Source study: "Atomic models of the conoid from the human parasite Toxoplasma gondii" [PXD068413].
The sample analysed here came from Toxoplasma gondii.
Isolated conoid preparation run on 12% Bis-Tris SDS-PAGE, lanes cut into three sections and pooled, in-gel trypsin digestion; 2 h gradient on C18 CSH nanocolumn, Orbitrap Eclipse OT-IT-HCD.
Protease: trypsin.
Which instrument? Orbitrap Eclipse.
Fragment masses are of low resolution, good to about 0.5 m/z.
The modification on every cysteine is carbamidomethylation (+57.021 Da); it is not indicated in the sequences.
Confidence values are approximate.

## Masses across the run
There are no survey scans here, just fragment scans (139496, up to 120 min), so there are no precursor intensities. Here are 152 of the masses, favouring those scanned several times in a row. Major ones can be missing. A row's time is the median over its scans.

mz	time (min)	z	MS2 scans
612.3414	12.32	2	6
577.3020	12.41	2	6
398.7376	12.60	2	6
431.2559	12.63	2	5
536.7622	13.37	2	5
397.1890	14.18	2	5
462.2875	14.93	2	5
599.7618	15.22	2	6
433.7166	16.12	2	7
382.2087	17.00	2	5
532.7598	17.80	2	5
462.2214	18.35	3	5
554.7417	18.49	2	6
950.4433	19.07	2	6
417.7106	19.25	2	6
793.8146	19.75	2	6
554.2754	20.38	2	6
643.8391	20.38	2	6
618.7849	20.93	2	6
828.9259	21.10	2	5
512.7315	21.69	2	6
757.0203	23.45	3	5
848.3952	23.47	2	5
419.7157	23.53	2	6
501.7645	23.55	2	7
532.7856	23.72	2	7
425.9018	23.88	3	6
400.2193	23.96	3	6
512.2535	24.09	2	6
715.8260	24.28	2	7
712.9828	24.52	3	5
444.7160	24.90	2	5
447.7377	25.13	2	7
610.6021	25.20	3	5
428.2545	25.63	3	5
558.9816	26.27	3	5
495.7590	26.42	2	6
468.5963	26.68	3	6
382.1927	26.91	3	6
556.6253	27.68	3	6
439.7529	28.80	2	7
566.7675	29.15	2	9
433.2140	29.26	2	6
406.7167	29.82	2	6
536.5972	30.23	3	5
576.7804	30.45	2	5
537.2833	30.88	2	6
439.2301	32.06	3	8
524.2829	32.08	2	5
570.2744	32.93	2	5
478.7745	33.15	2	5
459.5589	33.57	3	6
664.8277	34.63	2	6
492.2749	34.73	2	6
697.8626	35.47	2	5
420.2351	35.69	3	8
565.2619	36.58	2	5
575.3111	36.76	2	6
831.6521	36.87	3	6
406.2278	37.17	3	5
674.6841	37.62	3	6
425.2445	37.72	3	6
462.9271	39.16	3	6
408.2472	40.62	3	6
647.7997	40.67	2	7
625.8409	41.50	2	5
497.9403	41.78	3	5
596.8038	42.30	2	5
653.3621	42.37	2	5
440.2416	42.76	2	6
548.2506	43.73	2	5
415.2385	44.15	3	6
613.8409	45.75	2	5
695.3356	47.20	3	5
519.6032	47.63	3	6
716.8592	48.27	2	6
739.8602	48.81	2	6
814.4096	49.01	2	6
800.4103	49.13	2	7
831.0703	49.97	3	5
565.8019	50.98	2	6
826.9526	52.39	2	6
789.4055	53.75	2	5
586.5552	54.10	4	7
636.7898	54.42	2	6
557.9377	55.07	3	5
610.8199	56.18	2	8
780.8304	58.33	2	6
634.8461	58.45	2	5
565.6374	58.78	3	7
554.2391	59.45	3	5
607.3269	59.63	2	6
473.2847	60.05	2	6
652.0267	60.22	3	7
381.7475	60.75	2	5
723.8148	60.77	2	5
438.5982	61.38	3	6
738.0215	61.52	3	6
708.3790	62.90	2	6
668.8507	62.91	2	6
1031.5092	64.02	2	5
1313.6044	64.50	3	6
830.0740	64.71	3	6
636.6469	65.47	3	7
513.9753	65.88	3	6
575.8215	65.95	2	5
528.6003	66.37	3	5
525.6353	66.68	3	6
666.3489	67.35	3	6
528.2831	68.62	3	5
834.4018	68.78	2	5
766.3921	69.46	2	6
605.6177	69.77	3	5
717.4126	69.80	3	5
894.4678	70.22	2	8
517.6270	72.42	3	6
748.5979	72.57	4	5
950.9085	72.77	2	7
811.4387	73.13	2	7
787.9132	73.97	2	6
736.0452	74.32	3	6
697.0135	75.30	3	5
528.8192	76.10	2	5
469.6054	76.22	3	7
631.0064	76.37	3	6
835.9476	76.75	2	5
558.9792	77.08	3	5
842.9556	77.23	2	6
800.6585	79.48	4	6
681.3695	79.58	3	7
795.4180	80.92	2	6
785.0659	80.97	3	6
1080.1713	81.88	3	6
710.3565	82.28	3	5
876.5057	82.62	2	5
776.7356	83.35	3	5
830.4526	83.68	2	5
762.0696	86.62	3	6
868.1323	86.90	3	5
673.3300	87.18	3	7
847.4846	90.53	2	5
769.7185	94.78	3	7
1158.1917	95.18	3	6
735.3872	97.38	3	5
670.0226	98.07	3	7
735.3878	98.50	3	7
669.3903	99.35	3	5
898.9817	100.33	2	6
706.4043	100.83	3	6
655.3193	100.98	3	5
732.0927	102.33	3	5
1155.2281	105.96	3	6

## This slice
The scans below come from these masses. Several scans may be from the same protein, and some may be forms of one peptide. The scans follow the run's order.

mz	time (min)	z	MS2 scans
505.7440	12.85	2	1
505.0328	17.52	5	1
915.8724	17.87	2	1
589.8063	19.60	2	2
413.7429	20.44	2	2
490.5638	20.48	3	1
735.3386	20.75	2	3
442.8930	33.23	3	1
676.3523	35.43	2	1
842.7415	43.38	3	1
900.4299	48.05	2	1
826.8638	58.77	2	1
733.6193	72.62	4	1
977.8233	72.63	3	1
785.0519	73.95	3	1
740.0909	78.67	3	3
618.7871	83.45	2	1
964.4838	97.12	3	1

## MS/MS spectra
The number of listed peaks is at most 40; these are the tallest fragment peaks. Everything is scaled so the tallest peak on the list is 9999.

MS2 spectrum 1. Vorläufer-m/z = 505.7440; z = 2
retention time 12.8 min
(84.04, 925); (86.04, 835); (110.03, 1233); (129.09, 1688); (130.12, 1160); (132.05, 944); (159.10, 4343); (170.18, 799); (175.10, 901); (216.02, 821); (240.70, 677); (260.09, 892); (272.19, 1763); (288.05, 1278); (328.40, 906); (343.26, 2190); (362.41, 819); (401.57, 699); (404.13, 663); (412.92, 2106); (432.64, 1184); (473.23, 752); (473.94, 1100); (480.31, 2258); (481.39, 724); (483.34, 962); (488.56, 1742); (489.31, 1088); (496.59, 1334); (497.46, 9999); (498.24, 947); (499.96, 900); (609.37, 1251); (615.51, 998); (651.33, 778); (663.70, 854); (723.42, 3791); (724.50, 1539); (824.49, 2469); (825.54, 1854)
Proposed peptide: WTNEHAPR
Confidence in the match: 0.99
Matched peaks:
175.10: y1
272.19: y2
343.26: y3
480.31: y4
240.70: y4++
609.37: y5
723.42: y6
362.41: y6++
824.49: y7
412.92: y7++
288.05: b2
651.33: b5-NH3
260.09: a2
110.03: imm. H
481.39: y4 isotope
724.50: y6 isotope

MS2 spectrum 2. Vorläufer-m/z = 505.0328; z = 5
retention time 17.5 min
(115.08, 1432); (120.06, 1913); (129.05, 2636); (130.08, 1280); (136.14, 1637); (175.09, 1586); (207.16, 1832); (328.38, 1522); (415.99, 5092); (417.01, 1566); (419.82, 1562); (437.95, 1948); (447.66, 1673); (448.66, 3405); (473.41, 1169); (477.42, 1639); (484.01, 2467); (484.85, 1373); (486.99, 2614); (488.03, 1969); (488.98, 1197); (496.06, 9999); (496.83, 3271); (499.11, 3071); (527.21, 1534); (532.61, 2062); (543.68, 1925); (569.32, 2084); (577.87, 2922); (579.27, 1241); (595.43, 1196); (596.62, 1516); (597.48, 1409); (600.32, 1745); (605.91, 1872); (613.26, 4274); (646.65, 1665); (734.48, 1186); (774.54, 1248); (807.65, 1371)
Proposed peptide: no reliable match

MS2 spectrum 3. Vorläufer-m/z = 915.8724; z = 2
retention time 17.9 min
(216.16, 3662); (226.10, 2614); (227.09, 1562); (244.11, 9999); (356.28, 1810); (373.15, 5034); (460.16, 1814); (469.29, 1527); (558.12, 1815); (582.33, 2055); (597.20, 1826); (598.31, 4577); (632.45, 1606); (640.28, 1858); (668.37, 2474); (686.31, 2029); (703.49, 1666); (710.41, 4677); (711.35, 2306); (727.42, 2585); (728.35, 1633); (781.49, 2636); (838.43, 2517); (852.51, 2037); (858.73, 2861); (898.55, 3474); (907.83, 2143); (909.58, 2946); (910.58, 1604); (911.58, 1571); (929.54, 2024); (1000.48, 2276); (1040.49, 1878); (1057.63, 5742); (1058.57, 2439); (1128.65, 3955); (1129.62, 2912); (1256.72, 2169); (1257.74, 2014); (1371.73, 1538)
Proposed peptide: NEESDGAAGASDEHLQNS
Confidence in the match: 0.99
Matched peaks:
598.31: y5
727.42: y6
929.54: y8
1000.48: y9
1057.63: y10
1128.65: y11
1256.72: y13
1371.73: y14
244.11: b2
373.15: b3
460.16: b4
632.45: b6
703.49: b7
710.41: y6-NH3
1040.49: y10-NH3
226.10: b2-H2O
356.28: b3-NH3
558.12: b5-NH3
686.31: b7-NH3
216.16: a2
711.35: y6-NH3 isotope
1058.57: y10 isotope
1129.62: y11 isotope
1257.74: y13 isotope

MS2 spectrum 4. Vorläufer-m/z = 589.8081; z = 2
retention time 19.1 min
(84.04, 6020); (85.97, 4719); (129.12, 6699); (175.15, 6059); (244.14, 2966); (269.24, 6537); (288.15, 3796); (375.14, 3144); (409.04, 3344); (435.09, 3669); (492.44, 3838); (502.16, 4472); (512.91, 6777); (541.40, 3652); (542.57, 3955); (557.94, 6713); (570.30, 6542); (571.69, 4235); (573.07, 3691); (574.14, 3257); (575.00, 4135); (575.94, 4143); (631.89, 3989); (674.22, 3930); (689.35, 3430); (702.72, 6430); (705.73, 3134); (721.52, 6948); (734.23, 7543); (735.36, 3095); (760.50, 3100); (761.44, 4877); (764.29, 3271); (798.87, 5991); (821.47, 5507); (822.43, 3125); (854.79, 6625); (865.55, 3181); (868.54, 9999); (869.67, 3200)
Proposed peptide: VATM[+15.9949]ALSSPTGK
Confidence in the match: 0.90
Matched peaks:
689.35: y7
760.50: y8
129.12: y1-H2O
244.14: a3
85.97: imm. L/I

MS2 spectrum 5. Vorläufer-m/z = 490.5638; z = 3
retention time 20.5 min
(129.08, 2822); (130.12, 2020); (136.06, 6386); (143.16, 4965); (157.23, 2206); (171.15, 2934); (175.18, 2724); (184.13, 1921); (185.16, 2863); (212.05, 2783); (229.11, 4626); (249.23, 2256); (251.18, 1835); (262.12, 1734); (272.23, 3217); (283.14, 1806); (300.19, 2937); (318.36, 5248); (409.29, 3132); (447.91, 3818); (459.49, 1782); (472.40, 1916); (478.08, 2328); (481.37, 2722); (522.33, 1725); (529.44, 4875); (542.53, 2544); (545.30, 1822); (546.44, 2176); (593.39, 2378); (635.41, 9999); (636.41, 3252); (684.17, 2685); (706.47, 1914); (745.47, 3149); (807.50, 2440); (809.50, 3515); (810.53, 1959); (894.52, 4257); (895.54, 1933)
Proposed peptide: NNALYSGDPEHPR
Confidence in the match: 0.99
Matched peaks:
175.18: y1
272.23: y2
409.29: y3
635.41: y5
318.36: y5++
251.18: y6+++
807.50: y7
894.52: y8
447.91: y8++
529.44: y9++
229.11: b2
300.19: b3
157.23: y1-H2O
212.05: b2-NH3
283.14: b3-NH3
522.33: b10-H2O++
136.06: imm. Y
636.41: y5 isotope
895.54: y8 isotope

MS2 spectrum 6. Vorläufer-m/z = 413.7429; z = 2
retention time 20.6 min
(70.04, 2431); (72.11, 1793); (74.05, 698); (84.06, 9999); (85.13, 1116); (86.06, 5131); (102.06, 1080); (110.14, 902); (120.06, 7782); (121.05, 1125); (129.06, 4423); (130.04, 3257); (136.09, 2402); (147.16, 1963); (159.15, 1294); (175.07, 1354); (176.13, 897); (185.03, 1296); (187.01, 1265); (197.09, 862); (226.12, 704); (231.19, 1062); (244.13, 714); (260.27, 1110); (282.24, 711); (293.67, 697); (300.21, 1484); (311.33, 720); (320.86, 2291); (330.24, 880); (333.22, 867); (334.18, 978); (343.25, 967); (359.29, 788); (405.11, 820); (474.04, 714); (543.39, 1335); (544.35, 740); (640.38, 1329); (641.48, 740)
Proposed peptide: no confident match

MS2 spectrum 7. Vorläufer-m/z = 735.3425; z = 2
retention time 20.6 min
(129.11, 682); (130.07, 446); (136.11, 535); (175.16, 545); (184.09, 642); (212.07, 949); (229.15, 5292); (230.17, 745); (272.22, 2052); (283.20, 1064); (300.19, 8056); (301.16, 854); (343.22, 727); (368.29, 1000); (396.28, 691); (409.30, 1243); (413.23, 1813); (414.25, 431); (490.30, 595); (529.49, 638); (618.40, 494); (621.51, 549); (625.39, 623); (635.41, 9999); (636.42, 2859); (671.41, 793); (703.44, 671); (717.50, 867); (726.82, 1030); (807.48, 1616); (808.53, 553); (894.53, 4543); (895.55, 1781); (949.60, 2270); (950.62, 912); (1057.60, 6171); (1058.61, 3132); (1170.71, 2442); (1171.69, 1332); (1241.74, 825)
Same neutral mass as scan 5, in a different charge state and at about the same time. Recurring here: scan 5's b2, b3, y1, y3, y5, y7, y8 and y9++.
Proposed peptide: NNALYSGDPEHPR
Confidence in the match: 0.99
Matched peaks:
175.16: y1
409.30: y3
635.41: y5
807.48: y7
894.53: y8
1057.60: y9
529.49: y9++
1170.71: y10
1241.74: y11
621.51: y11++
229.15: b2
300.19: b3
413.23: b4
618.40: y5-NH3
212.07: b2-NH3
283.20: b3-NH3
396.28: b4-NH3
703.44: b7-NH3
272.22: y2 or a3
136.11: imm. Y
414.25: b4 isotope
636.42: y5 isotope
808.53: y7 isotope
895.55: y8 isotope
1058.61: y9 isotope
1171.69: y10 isotope

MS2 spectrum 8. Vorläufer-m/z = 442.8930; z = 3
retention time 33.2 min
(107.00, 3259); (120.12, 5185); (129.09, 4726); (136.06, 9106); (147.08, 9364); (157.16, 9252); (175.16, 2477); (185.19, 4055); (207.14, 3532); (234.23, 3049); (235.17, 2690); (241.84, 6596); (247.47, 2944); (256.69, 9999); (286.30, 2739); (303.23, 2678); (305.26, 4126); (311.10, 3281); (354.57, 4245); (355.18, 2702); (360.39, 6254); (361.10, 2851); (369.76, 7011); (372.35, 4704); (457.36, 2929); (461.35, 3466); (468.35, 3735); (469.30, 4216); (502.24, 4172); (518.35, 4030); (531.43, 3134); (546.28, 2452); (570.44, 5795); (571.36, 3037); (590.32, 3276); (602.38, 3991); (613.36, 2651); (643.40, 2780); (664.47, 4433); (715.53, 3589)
Proposed peptide: QAGGVSPGAAPSAEK
Confidence in the match: 0.90
Matched peaks:
147.08: y1
531.43: y5
602.38: y6
129.09: y1-H2O or b3++

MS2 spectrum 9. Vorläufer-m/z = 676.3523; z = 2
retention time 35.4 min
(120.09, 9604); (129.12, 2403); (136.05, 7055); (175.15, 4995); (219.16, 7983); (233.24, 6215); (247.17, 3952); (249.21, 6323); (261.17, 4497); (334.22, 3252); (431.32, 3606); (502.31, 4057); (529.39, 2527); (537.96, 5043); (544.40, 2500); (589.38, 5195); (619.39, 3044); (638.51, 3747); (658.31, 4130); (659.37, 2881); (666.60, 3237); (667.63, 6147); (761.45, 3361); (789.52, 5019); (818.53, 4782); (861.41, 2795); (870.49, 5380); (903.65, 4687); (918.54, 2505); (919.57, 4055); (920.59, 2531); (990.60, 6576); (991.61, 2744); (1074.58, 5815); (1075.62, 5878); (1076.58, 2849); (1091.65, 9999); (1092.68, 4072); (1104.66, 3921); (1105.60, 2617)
Proposed peptide: IFTSNLSSAGAQR
Confidence in the match: 0.99
Matched peaks:
175.15: y1
431.32: y4
502.31: y5
589.38: y6
789.52: y8
903.65: y9
990.60: y10
1091.65: y11
261.17: b2
233.24: a2
334.22: a3
667.63: p-H2O++
120.09: imm. F
991.61: y10 isotope
1092.68: y11 isotope

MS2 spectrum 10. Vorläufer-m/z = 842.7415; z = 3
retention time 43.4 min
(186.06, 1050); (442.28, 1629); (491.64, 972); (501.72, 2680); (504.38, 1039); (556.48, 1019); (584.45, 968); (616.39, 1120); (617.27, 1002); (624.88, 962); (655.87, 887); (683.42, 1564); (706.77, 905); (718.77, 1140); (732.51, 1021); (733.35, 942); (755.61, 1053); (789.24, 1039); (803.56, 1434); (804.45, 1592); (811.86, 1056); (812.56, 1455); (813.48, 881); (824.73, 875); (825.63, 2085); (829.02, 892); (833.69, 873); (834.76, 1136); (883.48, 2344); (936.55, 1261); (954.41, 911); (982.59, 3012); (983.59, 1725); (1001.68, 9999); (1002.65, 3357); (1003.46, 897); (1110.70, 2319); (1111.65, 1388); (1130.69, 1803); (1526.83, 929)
Proposed peptide: GREPAGDEAVQGQTEPTAEVDITR
Confidence in the match: 0.99
Matched peaks:
504.38: y4
732.51: y6
803.56: y7
1001.68: y9
1130.69: y10
616.39: y11++
683.42: b7
812.56: b8
883.48: b9
442.28: b9++
982.59: b10
1110.70: b11
584.45: b12++
811.86: b16++
1526.83: y14-H2O
813.48: b8 isotope
1002.65: y9 isotope
1111.65: b11 isotope

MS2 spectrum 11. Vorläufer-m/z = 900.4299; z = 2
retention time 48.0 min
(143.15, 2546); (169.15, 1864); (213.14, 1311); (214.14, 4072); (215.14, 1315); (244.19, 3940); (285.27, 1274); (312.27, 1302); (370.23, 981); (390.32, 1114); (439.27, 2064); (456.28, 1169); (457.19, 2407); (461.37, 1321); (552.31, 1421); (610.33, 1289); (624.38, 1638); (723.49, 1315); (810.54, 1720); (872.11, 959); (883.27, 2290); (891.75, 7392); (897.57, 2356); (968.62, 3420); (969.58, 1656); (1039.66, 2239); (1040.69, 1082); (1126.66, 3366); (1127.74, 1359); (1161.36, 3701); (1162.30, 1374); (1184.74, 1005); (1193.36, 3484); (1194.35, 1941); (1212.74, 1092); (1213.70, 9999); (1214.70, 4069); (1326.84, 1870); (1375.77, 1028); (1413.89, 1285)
Proposed peptide: QSGNSISSAASSVYAASGR
Confidence in the match: 0.99
Matched peaks:
390.32: y4
461.37: y5
624.38: y6
723.49: y7
810.54: y8
897.57: y9
968.62: y10
1039.66: y11
1126.66: y12
1213.70: y13
1326.84: y14
1413.89: y15
214.14: y2-H2O
370.23: b4-NH3
456.28: b5-H2O
457.19: b5-NH3
891.75: p-H2O++
969.58: y10 isotope
1040.69: y11 isotope
1127.74: y12 isotope
1214.70: y13 isotope

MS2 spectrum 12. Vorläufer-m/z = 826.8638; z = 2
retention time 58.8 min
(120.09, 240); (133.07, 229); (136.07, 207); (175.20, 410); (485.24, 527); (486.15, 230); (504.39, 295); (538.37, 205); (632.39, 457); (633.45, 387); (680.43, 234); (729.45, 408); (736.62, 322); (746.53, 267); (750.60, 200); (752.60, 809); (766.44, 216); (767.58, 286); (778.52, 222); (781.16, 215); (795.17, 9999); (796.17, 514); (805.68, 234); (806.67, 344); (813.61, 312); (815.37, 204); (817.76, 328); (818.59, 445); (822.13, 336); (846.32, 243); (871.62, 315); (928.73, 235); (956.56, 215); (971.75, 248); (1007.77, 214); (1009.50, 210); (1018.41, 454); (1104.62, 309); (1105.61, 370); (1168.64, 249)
Proposed peptide: ARFEELCM[+15.9949]DYFR
Confidence in the match: 0.90
Matched peaks:
175.20: y1
485.24: y3
504.39: b4
633.45: b5
746.53: b6
1168.64: b9
120.09: imm. F
136.07: imm. Y
486.15: y3 isotope

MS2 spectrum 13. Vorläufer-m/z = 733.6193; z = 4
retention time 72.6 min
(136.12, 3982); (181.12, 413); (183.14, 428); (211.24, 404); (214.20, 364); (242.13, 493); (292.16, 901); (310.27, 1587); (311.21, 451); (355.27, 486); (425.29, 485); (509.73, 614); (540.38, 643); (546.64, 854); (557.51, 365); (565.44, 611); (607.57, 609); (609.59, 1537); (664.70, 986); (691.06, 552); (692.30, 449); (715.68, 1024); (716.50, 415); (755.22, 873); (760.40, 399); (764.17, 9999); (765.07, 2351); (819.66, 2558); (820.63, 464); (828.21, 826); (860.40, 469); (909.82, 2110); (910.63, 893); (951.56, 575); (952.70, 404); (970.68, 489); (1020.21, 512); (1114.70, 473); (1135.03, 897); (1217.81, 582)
Proposed peptide: QLLPLVDDGYYQPSESRPPTHLDYK
Confidence in the match: 0.99
Matched peaks:
310.27: y2
425.29: y3
970.68: y8
607.57: y10++
715.68: y12++
764.17: y13++
509.73: y13+++
828.21: y14++
909.82: y15++
242.13: b2
355.27: b3
565.44: b5
664.70: b6
951.56: b9
1114.70: b10
292.16: y2-H2O
755.22: y13-H2O++
214.20: a2
136.12: imm. Y
952.70: b9 isotope

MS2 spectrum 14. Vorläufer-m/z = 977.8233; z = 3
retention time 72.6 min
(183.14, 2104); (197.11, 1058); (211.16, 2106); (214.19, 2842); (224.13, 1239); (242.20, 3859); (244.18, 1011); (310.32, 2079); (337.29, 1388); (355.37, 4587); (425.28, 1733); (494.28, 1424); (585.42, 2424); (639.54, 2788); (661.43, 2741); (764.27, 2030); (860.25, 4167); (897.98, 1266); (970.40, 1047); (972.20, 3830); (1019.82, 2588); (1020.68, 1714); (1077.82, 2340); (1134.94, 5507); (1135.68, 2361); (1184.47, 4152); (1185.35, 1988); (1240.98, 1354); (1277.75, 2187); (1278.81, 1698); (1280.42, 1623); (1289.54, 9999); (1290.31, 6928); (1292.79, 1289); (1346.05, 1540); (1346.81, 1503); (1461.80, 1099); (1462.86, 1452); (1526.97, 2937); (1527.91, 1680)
The same neutral mass as scan 13, at another charge and at about the same time. Recurring here: that scan's b2, b3, y2, y3 and y13++.
Proposed peptide: QLLPLVDDGYYQPSESRPPTHLDYK
Confidence in the match: 0.90
Matched peaks:
310.32: y2
425.28: y3
1526.97: y13
764.27: y13++
661.43: y16+++
1019.82: y17++
1134.94: y19++
1184.47: y20++
1240.98: y21++
1289.54: y22++
1346.05: y23++
242.20: b2
355.37: b3
1277.75: b11
639.54: b11++
860.25: b15++
1280.42: y22-H2O++
337.29: b3-H2O
214.19: a2
972.20: p-H2O+++
1278.81: b11 isotope
1527.91: y13 isotope

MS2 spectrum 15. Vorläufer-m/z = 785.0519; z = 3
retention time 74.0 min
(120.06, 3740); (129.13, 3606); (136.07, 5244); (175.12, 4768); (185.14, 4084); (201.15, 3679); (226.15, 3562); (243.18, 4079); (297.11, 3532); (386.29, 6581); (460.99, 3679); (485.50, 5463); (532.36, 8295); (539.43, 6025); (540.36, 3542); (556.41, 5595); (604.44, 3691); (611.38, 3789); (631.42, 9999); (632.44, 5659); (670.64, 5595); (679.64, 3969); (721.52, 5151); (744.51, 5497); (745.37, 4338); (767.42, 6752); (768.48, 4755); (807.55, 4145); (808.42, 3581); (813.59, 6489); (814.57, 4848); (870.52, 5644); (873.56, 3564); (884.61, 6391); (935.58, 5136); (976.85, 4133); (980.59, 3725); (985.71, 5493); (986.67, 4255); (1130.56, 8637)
Proposed peptide: QLHDPFLESSSDLADAAAVPNR
Confidence in the match: 0.90
Matched peaks:
175.12: y1
386.29: y3
485.50: y4
556.41: y5
813.59: y8
884.61: y9
980.59: b8
120.06: imm. F

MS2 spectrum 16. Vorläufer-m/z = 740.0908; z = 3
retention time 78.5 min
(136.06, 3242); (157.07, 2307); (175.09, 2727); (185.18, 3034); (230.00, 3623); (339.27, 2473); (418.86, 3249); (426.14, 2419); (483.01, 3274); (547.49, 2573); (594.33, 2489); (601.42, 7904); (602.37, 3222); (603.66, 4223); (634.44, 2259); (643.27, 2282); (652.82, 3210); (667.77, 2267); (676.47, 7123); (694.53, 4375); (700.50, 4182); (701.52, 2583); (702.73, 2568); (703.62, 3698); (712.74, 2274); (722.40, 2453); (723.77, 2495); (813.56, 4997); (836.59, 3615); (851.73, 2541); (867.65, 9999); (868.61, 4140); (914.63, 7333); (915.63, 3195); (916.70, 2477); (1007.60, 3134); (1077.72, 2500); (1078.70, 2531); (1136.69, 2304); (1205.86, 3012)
Proposed peptide: TANVRPEVPLQVTIVPLTDR
Confidence in the match: 0.99
Matched peaks:
175.09: y1
601.42: y5
700.50: y6
813.56: y7
914.63: y8
676.47: y12++
867.65: b8
483.01: b9++
1077.72: b10
1205.86: b11
603.66: b11++
652.82: b12++
703.62: b13++
594.33: b11-H2O++
694.53: b13-H2O++
602.37: y5 isotope
868.61: b8 isotope
915.63: y8 isotope

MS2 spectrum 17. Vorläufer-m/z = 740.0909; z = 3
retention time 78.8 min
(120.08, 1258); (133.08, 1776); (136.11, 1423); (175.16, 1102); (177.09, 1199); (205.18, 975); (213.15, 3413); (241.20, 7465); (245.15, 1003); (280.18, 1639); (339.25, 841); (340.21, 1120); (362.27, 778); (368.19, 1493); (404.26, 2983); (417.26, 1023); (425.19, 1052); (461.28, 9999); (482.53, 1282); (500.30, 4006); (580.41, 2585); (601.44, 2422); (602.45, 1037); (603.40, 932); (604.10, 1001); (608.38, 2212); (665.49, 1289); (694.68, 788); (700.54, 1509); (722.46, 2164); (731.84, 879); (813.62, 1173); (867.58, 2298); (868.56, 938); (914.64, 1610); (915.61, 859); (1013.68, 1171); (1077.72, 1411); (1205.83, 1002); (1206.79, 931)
Same precursor as scan 16 and at about the same time. Shared peaks include that scan's b8, b10, b11, y1, y5, y6, y7 and y8.
Proposed peptide: TANVRPEVPLQVTIVPLTDR
Confidence in the match: 0.90
Matched peaks:
175.16: y1
601.44: y5
700.54: y6
813.62: y7
914.64: y8
1013.68: y9
867.58: b8
1077.72: b10
1205.83: b11
694.68: b13-H2O++
602.45: y5 isotope
868.56: b8 isotope
915.61: y8 isotope
1206.79: b11 isotope

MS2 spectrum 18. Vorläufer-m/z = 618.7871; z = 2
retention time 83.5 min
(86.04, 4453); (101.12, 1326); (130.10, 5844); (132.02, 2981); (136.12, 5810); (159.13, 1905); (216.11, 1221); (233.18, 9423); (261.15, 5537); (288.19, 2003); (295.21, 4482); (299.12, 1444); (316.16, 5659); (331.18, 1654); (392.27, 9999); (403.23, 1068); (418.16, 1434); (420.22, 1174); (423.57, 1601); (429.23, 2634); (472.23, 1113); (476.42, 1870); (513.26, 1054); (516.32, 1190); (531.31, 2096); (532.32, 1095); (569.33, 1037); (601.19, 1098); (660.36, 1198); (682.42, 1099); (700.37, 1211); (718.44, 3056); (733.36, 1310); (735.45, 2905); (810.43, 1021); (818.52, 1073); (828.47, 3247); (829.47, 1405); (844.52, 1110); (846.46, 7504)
Proposed peptide: unknown

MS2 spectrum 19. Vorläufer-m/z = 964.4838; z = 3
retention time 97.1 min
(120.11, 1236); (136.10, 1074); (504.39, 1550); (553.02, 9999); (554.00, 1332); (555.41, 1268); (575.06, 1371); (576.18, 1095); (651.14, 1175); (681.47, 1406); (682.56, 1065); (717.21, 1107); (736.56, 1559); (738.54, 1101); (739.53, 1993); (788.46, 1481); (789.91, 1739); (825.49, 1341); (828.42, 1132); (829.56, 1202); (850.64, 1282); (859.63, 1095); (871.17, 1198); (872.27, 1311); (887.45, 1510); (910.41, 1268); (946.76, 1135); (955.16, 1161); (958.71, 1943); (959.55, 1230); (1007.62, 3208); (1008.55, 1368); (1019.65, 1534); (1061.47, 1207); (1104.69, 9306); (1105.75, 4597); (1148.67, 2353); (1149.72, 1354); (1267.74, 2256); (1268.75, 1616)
Proposed peptide: LVHIDCPLAELDTFYPPSSFSANVAK
Confidence in the match: 0.90
Matched peaks:
736.56: y7
1007.62: y10
504.39: y10++
1104.69: y11
553.02: y11++
1267.74: y12
738.54: b6
1019.65: b9
1148.67: b10
575.06: b10++
739.53: b13++
958.71: p-H2O+++
120.11: imm. F
136.10: imm. Y
1008.55: y10 isotope
1105.75: y11 isotope
1149.72: b10 isotope
1268.75: y12 isotope

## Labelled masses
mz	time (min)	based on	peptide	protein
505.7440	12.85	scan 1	WTNEHAPR	Transmembrane protein (A0A125YZ44)
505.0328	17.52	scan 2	not assigned	-
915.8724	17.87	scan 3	NEESDGAAGASDEHLQNS	Transmembrane protein (A0A125YZ44)
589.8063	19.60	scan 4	VATM[+15.9949]ALSSPTGK	Uncharacterized protein (A0A7J6KA71)
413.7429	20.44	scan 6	not assigned	-
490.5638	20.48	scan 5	NNALYSGDPEHPR	Transmembrane protein (A0A125YZ44)
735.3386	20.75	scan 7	NNALYSGDPEHPR	Transmembrane protein (A0A125YZ44)
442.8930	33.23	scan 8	QAGGVSPGAAPSAEK	Sad1/UNC family protein (S8EZ73)
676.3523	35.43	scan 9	IFTSNLSSAGAQR	Bystin protein (A0A125YTA8)
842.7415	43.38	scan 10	GREPAGDEAVQGQTEPTAEVDITR	Uncharacterized protein (A0A7J6KA71)
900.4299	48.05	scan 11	QSGNSISSAASSVYAASGR	Transmembrane protein (A0A125YZ44)
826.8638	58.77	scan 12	ARFEELCM[+15.9949]DYFR	HSP70
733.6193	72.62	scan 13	QLLPLVDDGYYQPSESRPPTHLDYK	Transmembrane protein (A0A125YZ44)
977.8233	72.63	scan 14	QLLPLVDDGYYQPSESRPPTHLDYK	Transmembrane protein (A0A125YZ44)
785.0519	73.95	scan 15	QLHDPFLESSSDLADAAAVPNR	Uncharacterized protein (A0A7J6KA71)
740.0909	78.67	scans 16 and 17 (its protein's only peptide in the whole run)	TANVRPEVPLQVTIVPLTDR	Ribosomal protein L11, putative (A0A125YTN1) (rests on one peptide)
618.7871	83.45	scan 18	not assigned	-
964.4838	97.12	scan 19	LVHIDCPLAELDTFYPPSSFSANVAK	Transmembrane protein (A0A125YZ44)

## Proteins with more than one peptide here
- Scans 1, 3, 5, 7, 11, 13, 14 and 19: 6 peptides of Transmembrane protein (TGME49_266090, A0A125YZ44). These scans cover residues 76-101, 188-212, 218-230, 397-423 and 434-451 of its 451 residues.
- Scans 4, 10 and 15: 3 peptides of Uncharacterized protein (TGRH88_013160, A0A7J6KA71). These scans cover residues 158-179, 304-315 and 444-467 of its 505 residues.